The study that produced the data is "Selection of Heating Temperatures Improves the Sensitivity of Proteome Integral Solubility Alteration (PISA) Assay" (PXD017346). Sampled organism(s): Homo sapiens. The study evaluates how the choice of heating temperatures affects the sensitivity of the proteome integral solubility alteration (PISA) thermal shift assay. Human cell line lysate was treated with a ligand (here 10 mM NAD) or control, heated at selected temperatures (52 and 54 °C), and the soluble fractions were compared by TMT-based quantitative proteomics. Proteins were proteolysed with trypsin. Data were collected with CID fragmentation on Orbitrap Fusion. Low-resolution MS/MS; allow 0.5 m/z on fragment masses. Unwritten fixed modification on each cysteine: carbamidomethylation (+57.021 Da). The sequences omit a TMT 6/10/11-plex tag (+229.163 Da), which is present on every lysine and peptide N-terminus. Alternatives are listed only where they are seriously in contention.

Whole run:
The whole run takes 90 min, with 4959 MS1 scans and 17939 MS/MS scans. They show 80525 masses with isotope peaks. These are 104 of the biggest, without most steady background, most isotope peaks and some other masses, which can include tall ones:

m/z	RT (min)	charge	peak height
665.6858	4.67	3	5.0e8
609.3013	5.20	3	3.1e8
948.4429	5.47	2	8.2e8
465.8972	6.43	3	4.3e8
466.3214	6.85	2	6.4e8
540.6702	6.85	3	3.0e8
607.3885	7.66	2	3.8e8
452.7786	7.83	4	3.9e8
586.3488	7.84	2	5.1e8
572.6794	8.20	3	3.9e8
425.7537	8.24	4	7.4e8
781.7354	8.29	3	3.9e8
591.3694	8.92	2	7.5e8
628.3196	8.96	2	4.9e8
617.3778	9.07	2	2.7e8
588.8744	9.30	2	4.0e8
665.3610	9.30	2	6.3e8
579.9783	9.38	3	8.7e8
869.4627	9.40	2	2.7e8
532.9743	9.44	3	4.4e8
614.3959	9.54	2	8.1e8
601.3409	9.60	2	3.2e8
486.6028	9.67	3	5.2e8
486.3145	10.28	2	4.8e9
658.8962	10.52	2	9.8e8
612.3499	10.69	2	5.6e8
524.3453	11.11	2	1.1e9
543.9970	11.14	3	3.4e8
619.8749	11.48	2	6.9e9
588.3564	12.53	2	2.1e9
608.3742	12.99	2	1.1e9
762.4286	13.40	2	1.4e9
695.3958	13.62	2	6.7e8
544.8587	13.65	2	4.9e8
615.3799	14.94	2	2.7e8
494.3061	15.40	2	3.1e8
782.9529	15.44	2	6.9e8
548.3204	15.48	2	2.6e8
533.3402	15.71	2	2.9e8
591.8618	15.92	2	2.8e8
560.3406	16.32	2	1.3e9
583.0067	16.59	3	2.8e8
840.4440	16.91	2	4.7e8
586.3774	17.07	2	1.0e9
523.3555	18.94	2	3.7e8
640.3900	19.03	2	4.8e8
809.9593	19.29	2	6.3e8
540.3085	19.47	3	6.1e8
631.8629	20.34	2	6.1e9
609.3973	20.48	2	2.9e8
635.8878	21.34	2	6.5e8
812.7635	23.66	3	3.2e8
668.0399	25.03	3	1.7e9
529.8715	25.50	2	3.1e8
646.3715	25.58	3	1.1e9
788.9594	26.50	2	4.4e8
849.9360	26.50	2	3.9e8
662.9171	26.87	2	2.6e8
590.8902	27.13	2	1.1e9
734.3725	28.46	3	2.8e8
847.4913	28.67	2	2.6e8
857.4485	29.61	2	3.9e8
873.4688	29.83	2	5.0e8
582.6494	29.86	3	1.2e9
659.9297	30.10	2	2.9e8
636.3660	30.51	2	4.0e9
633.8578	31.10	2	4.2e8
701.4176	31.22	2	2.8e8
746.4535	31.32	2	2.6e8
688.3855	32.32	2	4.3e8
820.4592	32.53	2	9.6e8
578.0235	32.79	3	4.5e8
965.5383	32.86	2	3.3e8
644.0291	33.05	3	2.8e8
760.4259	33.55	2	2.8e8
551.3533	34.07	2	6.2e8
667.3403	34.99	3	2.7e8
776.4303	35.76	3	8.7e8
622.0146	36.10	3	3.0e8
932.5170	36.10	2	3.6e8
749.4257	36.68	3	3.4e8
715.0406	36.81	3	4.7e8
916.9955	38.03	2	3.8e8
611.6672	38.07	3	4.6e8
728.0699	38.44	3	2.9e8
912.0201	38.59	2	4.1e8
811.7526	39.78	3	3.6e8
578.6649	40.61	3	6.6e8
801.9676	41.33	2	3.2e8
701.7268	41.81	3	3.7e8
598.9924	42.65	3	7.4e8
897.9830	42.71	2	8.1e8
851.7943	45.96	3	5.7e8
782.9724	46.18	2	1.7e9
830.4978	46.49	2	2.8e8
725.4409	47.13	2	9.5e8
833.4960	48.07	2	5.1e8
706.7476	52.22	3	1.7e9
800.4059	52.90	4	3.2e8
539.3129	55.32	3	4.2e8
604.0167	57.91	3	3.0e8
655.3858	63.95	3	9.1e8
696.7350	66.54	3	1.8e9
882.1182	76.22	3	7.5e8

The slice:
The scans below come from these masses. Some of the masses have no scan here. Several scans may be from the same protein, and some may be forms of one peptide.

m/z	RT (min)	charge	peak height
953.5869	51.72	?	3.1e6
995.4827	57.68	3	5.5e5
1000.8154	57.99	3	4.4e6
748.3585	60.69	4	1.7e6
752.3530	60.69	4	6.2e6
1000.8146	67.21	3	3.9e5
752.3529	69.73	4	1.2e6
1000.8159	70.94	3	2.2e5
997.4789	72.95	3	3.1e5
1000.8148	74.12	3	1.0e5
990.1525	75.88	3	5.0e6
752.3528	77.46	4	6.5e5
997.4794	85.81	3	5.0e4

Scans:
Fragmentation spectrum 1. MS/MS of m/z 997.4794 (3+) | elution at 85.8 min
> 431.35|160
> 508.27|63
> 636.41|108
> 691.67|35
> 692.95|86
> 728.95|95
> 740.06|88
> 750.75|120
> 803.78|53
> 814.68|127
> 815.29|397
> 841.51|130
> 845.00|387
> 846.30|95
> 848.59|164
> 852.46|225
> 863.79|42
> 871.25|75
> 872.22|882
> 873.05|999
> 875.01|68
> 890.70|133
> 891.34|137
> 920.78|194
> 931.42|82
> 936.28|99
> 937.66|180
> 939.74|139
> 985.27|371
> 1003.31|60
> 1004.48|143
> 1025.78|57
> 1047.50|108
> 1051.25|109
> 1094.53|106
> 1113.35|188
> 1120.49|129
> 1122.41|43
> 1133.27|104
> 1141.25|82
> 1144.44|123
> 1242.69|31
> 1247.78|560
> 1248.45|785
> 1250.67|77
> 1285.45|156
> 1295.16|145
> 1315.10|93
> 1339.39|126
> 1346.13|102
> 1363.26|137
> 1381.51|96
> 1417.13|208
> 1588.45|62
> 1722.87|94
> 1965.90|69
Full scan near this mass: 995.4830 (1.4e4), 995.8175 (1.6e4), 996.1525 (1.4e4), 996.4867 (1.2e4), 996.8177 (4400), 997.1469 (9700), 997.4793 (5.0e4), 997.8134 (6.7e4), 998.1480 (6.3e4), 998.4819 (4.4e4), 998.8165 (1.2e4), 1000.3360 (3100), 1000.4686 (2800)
Leading candidate: DYPVVSIEDPFDQDDWGAWQK + a sodium ion in place of a proton (+21.982 Da) (site open)
Certainty: 90%
From: Alpha-enolase (ENO1, P06733)
Explained peaks: 508.27 b2; 692.95 y9^2+; 750.75 y10^2+; 863.79 y12-H2O^2+; 872.22 y12^2+; 890.70 b6; 985.27 b15-H2O^2+; 1004.48 y6; 1051.25 y15^2+; 1094.53 y16^2+; 1144.44 y17^2+; 1247.78 b9

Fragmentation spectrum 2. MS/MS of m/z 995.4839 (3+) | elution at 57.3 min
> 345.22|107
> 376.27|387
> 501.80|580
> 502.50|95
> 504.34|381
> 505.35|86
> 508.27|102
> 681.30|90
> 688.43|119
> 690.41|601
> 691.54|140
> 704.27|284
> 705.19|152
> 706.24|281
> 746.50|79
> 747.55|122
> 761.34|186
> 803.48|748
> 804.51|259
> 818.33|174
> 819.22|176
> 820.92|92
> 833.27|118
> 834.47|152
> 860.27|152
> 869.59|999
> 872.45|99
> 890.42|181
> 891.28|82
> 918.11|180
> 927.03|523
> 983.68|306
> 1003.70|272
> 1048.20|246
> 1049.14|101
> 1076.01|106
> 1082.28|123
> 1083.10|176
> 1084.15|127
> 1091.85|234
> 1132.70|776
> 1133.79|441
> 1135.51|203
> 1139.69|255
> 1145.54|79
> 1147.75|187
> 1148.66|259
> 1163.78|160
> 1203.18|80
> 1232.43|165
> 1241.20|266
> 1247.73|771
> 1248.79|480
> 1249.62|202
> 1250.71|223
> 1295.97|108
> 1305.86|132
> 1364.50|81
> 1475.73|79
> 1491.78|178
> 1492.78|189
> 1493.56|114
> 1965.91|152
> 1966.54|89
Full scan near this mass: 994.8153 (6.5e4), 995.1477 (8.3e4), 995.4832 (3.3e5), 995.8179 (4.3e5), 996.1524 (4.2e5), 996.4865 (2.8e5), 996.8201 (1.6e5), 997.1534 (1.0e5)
Against scan 1, the neutral mass is about 5.99 Da lighter. Recurring here: that scan's b2, b6 and b9. Moved by the same mass, divided by the ion's charge: scan 1's y10^2+ to 747.55, y12^2+ to 869.59, y15^2+ to 1048.20, y16^2+ to 1091.85.
Leading candidate: DYPVVSIEDPFDQDDW(ox)GAWQK
Certainty: 65%
Runners-up: DYPVVSIEDPFDQDDWGAW(ox)QK [5%]
Positional isomers that this scan does not fully resolve.
From: Alpha-enolase (ENO1, P06733), if the peptide is right
Explained peaks for the first candidate: 345.22 b1; 376.27 y1; 504.34 y2; 505.35 y2 13C; 508.27 b2; 690.41 y3; 691.54 y3 13C; 704.27 b4; 705.19 b4 13C; 746.50 b11^2+; 747.55 y10^2+; 761.34 y4; 803.48 b5; 804.51 b5 13C; 818.33 y5; 820.92 y11^2+; 869.59 y12^2+; 872.45 b6-H2O; 890.42 b6; 891.28 b6 13C; 918.11 y13-H2O^2+; 927.03 y13^2+; 1003.70 b7; 1048.20 y15^2+; 1091.85 y16^2+; 1132.70 b8; 1133.79 b8 13C; 1135.51 y7; 1241.20 b19^2+; 1247.73 b9; 1248.79 b9 13C; 1250.71 y8; 1475.73 y10-H2O; 1491.78 b11; 1492.78 b11 13C

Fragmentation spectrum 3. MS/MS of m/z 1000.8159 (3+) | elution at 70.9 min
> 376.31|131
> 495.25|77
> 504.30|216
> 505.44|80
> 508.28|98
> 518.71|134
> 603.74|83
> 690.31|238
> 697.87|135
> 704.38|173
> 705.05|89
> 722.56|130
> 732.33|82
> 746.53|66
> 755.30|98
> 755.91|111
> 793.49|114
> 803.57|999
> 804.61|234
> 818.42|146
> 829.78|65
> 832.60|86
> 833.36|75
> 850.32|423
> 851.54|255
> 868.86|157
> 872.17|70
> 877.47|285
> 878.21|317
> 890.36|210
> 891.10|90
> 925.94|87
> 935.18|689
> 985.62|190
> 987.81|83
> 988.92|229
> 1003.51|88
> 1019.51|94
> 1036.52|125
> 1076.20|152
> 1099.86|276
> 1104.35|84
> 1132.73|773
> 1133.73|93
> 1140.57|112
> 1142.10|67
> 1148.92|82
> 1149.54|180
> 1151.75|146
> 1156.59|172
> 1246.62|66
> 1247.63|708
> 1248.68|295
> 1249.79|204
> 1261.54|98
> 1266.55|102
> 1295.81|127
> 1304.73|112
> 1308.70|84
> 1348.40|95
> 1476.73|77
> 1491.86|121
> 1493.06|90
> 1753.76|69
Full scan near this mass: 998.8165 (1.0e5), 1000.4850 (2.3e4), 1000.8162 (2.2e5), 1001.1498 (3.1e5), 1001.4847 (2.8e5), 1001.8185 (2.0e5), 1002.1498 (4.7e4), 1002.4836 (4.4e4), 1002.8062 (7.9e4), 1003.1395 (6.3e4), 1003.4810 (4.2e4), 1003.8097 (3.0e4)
Relative to scan 1, this peptide measures about 10.01 Da heavier. Recurring here: scan 1's b2, b6 and b9. Moved by the same mass, divided by the ion's charge: that scan's y9^2+ to 697.87, y10^2+ to 755.30, y12^2+ to 877.47, y16^2+ to 1099.86.
Leading candidate: DYPVVSIEDPFDQDDWGAW(diox)QK
Certainty: 90%
From: Alpha-enolase (ENO1, P06733)
Explained peaks: 376.31 y1; 504.30 y2; 505.44 y2 13C; 508.28 b2; 518.71 y6^2+; 697.87 y9^2+; 704.38 b4; 722.56 y3; 755.30 y10^2+; 793.49 y4; 803.57 b5; 804.61 b5 13C; 850.32 y5; 877.47 y12^2+; 890.36 b6; 935.18 y13^2+; 985.62 b7-H2O; 1003.51 b7; 1019.51 y6-NH3; 1036.52 y6; 1076.20 b16^2+; 1099.86 y16^2+; 1104.35 b17^2+; 1132.73 b8; 1133.73 b8 13C; 1148.92 y17^2+; 1151.75 y7; 1247.63 b9; 1248.68 b9 13C; 1266.55 y8; 1491.86 b11; 1753.76 y12

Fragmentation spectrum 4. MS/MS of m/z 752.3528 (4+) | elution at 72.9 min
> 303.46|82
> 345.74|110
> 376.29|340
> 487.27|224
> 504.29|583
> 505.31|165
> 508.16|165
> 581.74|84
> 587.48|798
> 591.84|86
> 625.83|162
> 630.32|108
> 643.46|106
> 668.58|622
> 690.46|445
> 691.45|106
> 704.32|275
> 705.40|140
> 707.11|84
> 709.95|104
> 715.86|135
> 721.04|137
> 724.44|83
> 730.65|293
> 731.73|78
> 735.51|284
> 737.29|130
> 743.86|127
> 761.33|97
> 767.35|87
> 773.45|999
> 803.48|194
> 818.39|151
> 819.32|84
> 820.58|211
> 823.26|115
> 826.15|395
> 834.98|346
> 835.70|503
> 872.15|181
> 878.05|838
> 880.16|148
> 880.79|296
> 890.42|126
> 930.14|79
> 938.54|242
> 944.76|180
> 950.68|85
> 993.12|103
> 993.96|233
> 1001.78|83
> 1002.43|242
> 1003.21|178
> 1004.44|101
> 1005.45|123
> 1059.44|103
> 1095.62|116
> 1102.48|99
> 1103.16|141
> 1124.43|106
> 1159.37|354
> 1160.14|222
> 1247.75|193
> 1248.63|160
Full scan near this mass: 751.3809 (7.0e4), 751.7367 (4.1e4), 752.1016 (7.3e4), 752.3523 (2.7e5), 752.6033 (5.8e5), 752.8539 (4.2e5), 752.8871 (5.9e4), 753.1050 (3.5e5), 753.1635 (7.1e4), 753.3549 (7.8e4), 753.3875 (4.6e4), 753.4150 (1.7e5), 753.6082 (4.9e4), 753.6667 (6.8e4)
Leading candidate: not identified

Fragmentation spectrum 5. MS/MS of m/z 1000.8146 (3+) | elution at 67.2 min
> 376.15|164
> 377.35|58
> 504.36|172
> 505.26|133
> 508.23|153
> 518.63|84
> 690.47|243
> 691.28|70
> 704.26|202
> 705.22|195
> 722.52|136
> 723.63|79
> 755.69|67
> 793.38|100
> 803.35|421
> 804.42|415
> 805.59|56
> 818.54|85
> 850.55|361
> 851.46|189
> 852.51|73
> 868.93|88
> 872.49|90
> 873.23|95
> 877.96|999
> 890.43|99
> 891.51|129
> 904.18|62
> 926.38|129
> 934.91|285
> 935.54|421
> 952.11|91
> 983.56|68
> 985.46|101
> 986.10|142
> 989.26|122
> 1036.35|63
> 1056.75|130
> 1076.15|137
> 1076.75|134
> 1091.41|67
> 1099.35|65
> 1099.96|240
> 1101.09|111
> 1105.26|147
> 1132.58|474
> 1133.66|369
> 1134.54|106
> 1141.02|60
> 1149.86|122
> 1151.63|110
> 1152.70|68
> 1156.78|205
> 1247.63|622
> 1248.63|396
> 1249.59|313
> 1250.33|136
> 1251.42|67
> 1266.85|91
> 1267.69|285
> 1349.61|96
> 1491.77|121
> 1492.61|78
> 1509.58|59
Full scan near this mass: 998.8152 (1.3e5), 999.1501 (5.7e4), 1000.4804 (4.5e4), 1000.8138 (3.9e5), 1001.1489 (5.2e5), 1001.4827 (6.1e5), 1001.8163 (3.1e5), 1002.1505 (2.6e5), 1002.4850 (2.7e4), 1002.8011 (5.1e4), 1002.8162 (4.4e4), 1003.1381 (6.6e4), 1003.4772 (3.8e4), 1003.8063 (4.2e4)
Same precursor as scan 3, but 4 min earlier. Shared peaks include that scan's y3, y4, y5, y6, y7, y10^2+, y13^2+ and y16^2+.
Leading candidate: DYPVVSIEDPFDQDDWGAW(diox)QK
Certainty: 90%
From: Alpha-enolase (ENO1, P06733)
Explained peaks: 376.15 y1; 377.35 y1 13C; 504.36 y2; 508.23 b2; 704.26 b4; 722.52 y3; 723.63 y3 13C; 755.69 y10^2+; 793.38 y4; 803.35 b5; 850.55 y5; 851.46 y5 13C; 872.49 b6-H2O; 890.43 b6; 934.91 y13^2+; 985.46 b7-H2O; 1036.35 y6; 1076.15 b16^2+; 1099.96 y16^2+; 1132.58 b8; 1133.66 b8 13C; 1151.63 y7; 1152.70 y7 13C; 1247.63 b9; 1248.63 b9 13C; 1491.77 b11; 1509.58 y10

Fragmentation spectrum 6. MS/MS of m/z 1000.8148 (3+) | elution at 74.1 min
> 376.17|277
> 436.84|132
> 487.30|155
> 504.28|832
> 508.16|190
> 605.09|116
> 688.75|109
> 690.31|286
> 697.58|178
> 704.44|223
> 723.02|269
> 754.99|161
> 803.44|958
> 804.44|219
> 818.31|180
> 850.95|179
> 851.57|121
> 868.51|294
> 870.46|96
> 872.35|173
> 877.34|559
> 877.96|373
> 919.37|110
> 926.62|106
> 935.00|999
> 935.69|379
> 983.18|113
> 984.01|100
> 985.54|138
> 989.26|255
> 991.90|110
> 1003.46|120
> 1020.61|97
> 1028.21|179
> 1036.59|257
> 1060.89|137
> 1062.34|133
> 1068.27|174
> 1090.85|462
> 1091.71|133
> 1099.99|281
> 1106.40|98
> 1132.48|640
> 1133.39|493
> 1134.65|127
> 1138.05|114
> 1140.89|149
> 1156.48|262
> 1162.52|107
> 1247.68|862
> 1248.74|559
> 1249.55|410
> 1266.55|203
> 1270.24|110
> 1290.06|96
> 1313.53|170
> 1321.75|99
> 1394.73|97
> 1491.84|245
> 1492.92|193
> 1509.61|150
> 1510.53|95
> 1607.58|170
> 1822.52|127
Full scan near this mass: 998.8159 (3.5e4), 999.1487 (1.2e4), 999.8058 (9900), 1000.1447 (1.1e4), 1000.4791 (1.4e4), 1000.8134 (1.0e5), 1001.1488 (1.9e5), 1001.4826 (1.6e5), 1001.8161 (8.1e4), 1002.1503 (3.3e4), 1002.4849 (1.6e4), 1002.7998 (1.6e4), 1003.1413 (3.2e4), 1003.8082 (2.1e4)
Same precursor as scan 5, but 7 min later. A modification may sit on another residue here, which would move the fragments between the two sites. Shared peaks include scan 5's b9, b11, y1, y2, y6, y10, y13^2+ and y16^2+.
Leading candidate: DYPVVSIEDPFDQDDW(diox)GAWQK
Certainty: 90%
From: Alpha-enolase (ENO1, P06733)
Explained peaks: 376.17 y1; 487.30 y2-NH3; 504.28 y2; 508.16 b2; 605.09 b3; 690.31 y3; 704.44 b4; 803.44 b5; 804.44 b5 13C; 818.31 y5; 872.35 b6-H2O; 877.34 y12^2+; 935.00 y13^2+; 983.18 b15^2+; 985.54 b7-H2O; 1003.46 b7; 1036.59 y6; 1099.99 y16^2+; 1132.48 b8; 1133.39 b8 13C; 1156.48 b18^2+; 1247.68 b9; 1248.74 b9 13C; 1266.55 y8; 1313.53 b20^2+; 1394.73 y9; 1491.84 b11; 1492.92 b11 13C; 1509.61 y10; 1510.53 y10 13C

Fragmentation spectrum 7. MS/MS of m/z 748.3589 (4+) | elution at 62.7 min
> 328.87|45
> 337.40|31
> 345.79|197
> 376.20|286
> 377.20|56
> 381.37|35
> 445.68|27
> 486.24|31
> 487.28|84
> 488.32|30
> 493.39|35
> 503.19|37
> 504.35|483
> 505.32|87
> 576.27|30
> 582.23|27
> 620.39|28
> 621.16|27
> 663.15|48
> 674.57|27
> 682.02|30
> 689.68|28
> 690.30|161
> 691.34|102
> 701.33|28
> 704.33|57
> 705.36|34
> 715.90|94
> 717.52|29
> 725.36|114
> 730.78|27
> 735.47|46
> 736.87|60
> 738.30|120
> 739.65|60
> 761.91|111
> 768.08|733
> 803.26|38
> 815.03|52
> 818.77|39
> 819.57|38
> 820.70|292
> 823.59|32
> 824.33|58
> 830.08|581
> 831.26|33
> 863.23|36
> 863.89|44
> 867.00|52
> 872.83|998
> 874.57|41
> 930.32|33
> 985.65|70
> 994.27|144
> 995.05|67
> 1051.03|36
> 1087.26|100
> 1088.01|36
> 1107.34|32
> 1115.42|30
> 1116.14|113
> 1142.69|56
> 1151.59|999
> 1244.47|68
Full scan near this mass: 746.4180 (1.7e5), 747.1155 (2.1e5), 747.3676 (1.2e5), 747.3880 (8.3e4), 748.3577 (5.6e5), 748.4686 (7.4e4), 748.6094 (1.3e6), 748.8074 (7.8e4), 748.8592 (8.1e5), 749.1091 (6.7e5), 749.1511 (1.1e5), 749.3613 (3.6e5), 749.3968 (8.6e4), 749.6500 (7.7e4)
Relative to scan 5, the neutral mass is about 10.02 Da lighter. The peaks in common include scan 5's b4, y1 and y2.
Leading candidate: DYPVVSIEDPFDQDDWGAWQK + a sodium ion in place of a proton (+21.982 Da) (site open)
Certainty: 90%
From: Alpha-enolase (ENO1, P06733)
Explained peaks: 345.79 y3^2+; 376.20 y1; 377.20 y1 13C; 487.28 y2-NH3; 488.32 y2-NH3 13C; 504.35 y2; 505.32 y2 13C; 690.30 y3; 704.33 b4; 872.83 y12^2+; 994.27 y14^2+ or b15^2+; 1051.03 y15^2+; 1087.26 b16^2+

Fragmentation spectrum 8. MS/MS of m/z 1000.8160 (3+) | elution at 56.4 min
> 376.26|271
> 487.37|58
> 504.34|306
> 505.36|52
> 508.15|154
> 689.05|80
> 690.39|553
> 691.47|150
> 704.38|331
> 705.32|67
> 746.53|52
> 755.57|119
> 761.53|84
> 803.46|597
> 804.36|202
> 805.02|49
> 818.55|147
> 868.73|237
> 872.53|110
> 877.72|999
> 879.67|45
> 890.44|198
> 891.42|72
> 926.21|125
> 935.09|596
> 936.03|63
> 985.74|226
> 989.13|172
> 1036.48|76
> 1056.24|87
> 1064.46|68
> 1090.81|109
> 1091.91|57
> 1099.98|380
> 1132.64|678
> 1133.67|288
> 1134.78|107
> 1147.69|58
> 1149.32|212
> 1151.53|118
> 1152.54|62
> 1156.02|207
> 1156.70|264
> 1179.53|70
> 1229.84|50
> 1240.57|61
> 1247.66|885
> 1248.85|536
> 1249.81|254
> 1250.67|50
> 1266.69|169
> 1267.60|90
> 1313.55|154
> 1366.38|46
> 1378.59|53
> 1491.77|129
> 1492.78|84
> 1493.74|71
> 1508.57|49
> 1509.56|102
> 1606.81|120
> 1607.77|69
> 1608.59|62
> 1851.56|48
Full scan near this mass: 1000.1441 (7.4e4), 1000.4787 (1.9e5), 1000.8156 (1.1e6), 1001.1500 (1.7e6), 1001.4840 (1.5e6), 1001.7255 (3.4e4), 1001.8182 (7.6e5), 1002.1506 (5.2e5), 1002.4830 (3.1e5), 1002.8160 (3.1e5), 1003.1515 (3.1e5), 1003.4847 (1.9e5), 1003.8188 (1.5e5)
The same precursor as scan 3, but 15 min earlier. A modification may sit on another residue here, which would move the fragments between the two sites. The peaks in common include scan 3's y6, y7, y8, y10^2+, y12^2+, y13^2+, y16^2+ and y17^2+.
Leading candidate: DYPVVSIEDPFDQDDW(diox)GAWQK
Certainty: 90%
From: Alpha-enolase (ENO1, P06733)
Explained peaks: 376.26 y1; 487.37 y2-NH3; 504.34 y2; 505.36 y2 13C; 508.15 b2; 690.39 y3; 691.47 y3 13C; 704.38 b4; 705.32 b4 13C; 755.57 y10^2+; 761.53 y4; 803.46 b5; 804.36 b5 13C; 818.55 y5; 872.53 b6-H2O; 877.72 y12^2+; 890.44 b6; 891.42 b6 13C; 935.09 y13^2+; 1036.48 y6; 1056.24 y15^2+; 1099.98 y16^2+; 1132.64 b8; 1133.67 b8 13C; 1149.32 y17^2+; 1151.53 y7; 1152.54 y7 13C; 1156.02 b18^2+; 1247.66 b9; 1248.85 b9 13C; 1266.69 y8; 1267.60 y8 13C; 1313.55 b20^2+; 1491.77 b11; 1492.78 b11 13C; 1509.56 y10; 1606.81 b12; 1607.77 b12 13C

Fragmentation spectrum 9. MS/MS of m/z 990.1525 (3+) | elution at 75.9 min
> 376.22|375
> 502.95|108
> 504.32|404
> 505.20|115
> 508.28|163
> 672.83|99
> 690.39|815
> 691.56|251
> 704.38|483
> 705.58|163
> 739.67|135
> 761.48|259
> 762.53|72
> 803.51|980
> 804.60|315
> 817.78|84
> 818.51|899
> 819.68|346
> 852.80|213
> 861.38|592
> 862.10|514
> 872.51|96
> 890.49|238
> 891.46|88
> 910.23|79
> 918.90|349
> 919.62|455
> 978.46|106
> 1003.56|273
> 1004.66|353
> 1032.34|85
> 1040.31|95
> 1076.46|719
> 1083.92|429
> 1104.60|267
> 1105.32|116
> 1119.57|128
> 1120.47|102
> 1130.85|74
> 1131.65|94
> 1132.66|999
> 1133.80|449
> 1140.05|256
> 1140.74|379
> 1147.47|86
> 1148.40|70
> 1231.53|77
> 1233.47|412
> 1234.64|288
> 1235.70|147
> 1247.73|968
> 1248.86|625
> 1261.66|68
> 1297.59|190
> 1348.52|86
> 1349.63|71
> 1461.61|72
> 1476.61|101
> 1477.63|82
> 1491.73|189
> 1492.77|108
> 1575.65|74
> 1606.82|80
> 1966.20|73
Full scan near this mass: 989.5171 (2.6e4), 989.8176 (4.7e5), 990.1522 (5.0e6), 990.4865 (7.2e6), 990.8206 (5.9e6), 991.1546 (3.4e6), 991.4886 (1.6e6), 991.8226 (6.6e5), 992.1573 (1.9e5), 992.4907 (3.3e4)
Against scan 7, this peptide measures about 21.97 Da lighter. Recurring here: scan 7's b4, y1, y2 and y3. Shifted by that mass, divided by the ion's charge: scan 7's b16^2+ to 1076.46, y12^2+ to 861.38, y15^2+ to 1040.31.
Leading candidate: DYPVVSIEDPFDQDDWGAWQK
Certainty: 99%
From: Alpha-enolase (ENO1, P06733)
Explained peaks: 376.22 y1; 502.95 y6^2+; 504.32 y2; 505.20 y2 13C; 508.28 b2; 672.83 b10^2+; 690.39 y3; 691.56 y3 13C; 704.38 b4; 739.67 y10^2+; 761.48 y4; 762.53 y4 13C; 803.51 b5; 804.60 b5 13C; 818.51 y5; 819.68 y5 13C; 861.38 y12^2+; 872.51 b6-H2O; 890.49 b6; 891.46 b6 13C; 910.23 y13-H2O^2+; 918.90 y13^2+; 1003.56 b7; 1004.66 y6; 1040.31 y15^2+; 1076.46 b16^2+; 1083.92 y16^2+; 1104.60 b17^2+ or a8; 1119.57 y7; 1120.47 y7 13C; 1130.85 b18-H2O^2+; 1132.66 b8; 1133.80 b8 13C; 1140.05 b18^2+; 1231.53 y19^2+; 1233.47 b19^2+; 1234.64 y8; 1235.70 y8 13C; 1247.73 b9; 1248.86 b9 13C; 1491.73 b11; 1492.77 b11 13C; 1606.82 b12

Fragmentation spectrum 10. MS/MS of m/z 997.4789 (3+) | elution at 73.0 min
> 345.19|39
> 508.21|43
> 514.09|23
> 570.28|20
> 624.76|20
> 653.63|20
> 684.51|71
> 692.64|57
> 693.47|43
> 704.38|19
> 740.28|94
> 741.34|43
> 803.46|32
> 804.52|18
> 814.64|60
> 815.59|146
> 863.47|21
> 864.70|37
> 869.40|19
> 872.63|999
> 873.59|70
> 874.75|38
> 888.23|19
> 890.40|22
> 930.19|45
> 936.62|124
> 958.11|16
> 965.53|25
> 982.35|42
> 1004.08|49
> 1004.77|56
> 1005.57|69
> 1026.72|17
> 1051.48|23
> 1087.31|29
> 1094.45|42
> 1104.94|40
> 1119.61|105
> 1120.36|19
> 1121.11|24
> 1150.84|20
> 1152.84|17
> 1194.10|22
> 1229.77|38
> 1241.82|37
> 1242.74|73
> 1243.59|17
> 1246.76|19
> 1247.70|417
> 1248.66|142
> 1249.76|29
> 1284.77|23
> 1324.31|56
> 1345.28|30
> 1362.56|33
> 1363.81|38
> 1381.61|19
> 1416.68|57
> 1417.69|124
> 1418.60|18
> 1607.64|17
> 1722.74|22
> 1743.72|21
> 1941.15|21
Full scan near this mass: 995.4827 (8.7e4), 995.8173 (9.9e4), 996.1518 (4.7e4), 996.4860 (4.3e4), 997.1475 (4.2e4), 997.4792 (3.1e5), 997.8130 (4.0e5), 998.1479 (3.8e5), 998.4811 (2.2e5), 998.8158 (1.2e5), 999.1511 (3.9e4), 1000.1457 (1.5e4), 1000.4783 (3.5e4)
Same precursor as scan 1, but 13 min earlier. A modification may sit on another residue here, which would move the fragments between the two sites. Shared peaks include scan 1's b2, b6, b9, y6, y12^2+ and y16^2+.
Leading candidate: DYPVVSIEDPFDQDDWGAWQK with a sodium ion in place of a proton (+21.982 Da) (unlocalised)
Certainty: 90%
From: Alpha-enolase (ENO1, P06733)
Explained peaks: 345.19 b1; 508.21 b2; 704.38 b4; 803.46 b5; 804.52 b5 13C; 863.47 y12-H2O^2+; 872.63 y12^2+; 890.40 b6; 930.19 y13^2+; 936.62 b14^2+; 1004.77 y6; 1087.31 b16^2+; 1094.45 y16^2+; 1119.61 y7; 1229.77 b9-H2O; 1247.70 b9; 1248.66 b9 13C; 1362.56 y9; 1743.72 y12

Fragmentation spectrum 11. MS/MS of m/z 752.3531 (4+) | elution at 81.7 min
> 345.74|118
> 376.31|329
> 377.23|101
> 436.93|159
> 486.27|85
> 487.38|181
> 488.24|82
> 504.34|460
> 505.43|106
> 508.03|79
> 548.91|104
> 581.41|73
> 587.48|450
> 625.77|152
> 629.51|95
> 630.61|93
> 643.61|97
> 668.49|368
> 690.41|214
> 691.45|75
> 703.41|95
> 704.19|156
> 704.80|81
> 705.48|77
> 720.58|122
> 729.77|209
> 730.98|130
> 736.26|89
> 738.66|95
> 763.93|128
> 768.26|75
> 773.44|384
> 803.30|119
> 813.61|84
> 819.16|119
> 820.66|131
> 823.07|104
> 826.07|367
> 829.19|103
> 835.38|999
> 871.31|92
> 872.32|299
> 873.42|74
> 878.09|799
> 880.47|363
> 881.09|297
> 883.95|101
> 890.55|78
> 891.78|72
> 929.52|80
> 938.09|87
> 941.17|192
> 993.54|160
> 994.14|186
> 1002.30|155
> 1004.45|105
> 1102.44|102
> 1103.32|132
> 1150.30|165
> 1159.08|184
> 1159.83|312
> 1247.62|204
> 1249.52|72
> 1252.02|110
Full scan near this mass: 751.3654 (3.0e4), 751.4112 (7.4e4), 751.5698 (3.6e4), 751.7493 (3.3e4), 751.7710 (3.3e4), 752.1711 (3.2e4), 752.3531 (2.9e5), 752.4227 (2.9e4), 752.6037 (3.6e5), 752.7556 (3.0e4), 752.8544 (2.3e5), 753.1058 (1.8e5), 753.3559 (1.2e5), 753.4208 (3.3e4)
Relative to scan 9, this peptide measures about 37.95 Da heavier. The peaks in common include scan 9's b6, b9, y1, y2, y3 and y6. Moved by the same mass, divided by the ion's charge: that scan's b18^2+ to 1159.08, b19^2+ to 1252.02, y12^2+ to 880.47, y13^2+ to 938.09, y16^2+ to 1102.44.
Leading candidate: DYPVVSIEDPFDQDDWGAWQK + a calcium ion in place of two protons (+37.947 Da) (site open)
Certainty: 90%
From: Alpha-enolase (ENO1, P06733)
Explained peaks: 345.74 y3^2+; 376.31 y1; 377.23 y1 13C; 486.27 y2-H2O; 504.34 y2; 505.43 y2 13C; 690.41 y3; 691.45 y3 13C; 823.07 b12^2+ or y11-H2O^2+; 878.09 b13-H2O^2+; 880.47 y12^2+; 890.55 b6; 938.09 y13^2+; 1002.30 y14^2+ or b15^2+; 1004.45 y6; 1102.44 y16^2+; 1159.08 b18^2+; 1247.62 b9; 1252.02 b19^2+

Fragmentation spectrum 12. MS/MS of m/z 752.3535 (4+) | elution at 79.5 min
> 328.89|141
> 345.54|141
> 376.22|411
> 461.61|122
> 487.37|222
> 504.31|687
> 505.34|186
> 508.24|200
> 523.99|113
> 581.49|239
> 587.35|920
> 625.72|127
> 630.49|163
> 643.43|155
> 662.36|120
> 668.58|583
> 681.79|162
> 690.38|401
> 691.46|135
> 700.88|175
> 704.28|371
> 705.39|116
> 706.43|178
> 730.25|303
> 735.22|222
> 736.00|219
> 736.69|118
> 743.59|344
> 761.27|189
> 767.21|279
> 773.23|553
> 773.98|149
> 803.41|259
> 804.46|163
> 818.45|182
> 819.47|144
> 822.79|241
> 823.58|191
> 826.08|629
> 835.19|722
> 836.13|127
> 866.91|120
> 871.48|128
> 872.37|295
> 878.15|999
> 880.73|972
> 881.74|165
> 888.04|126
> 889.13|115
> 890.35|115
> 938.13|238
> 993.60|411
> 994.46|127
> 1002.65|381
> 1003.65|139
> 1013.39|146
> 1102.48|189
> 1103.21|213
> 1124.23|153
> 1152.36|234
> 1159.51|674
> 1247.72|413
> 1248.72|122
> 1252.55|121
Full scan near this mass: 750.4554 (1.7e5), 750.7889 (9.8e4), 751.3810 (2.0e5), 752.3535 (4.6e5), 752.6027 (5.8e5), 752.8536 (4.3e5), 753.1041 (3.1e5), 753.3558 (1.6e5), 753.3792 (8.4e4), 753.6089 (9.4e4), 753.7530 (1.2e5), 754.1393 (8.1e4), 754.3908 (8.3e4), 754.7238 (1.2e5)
The same precursor as scan 11, but 2 min earlier. A modification may sit on another residue here, which would move the fragments between the two sites. The peaks in common include that scan's b6, b9, y1, y2, y3, y12^2+ and y13^2+.
Leading candidate: DYPVVSIEDPFDQDDWGAWQK and a calcium ion in place of two protons (+37.947 Da), position not fixed by the fragments
Certainty: 90%
From: Alpha-enolase (ENO1, P06733)
Explained peaks: 376.22 y1; 504.31 y2; 505.34 y2 13C; 508.24 b2; 690.38 y3; 691.46 y3 13C; 700.88 y9^2+; 704.28 b4; 705.39 b4 13C; 803.41 b5; 804.46 b5 13C; 818.45 y5; 871.48 y12-H2O^2+; 880.73 y12^2+; 890.35 b6; 938.13 y13^2+; 1002.65 y14^2+; 1102.48 y16^2+ or y7-NH3; 1247.72 b9; 1248.72 b9 13C

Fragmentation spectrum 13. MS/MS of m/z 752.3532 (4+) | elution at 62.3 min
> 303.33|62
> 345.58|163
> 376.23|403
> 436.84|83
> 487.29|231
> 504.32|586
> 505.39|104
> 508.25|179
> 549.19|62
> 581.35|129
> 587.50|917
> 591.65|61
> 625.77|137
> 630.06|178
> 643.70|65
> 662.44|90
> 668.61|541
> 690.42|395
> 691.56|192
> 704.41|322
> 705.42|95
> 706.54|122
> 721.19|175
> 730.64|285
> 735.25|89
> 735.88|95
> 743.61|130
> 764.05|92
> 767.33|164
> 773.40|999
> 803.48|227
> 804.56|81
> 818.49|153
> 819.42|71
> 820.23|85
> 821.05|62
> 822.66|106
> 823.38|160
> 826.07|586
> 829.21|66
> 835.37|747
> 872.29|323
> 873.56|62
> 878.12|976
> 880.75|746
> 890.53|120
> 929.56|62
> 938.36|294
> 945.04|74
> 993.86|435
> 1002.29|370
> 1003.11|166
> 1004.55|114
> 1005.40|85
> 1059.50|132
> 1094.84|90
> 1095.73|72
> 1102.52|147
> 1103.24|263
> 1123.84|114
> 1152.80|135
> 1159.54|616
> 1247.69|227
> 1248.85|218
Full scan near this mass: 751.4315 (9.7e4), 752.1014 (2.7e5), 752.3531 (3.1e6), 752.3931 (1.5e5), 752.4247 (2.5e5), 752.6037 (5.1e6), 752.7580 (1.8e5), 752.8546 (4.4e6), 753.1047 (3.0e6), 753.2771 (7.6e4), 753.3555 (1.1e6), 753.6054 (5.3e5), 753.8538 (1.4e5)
Leading candidate: not identified

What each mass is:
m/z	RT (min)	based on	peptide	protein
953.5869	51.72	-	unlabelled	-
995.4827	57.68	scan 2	DYPVVSIEDPFDQDDW(ox)GAWQK (uncertain)	ENO1, if the peptide is right
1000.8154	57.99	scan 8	DYPVVSIEDPFDQDDW(diox)GAWQK	ENO1
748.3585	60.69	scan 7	DYPVVSIEDPFDQDDWGAWQK and a sodium ion in place of a proton (+21.982 Da), position not fixed by the fragments	ENO1
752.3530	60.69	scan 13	unlabelled	-
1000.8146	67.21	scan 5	DYPVVSIEDPFDQDDWGAW(diox)QK	ENO1
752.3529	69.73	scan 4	unlabelled	-
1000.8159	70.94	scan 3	DYPVVSIEDPFDQDDWGAW(diox)QK	ENO1
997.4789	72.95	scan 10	DYPVVSIEDPFDQDDWGAWQK plus a sodium ion in place of a proton (+21.982 Da), site not determined	ENO1
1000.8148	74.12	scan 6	DYPVVSIEDPFDQDDW(diox)GAWQK	ENO1
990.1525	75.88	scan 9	DYPVVSIEDPFDQDDWGAWQK	ENO1
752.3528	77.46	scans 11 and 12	DYPVVSIEDPFDQDDWGAWQK plus a calcium ion in place of two protons (+37.947 Da), site not determined	ENO1
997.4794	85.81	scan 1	DYPVVSIEDPFDQDDWGAWQK + a sodium ion in place of a proton (+21.982 Da) (site open)	ENO1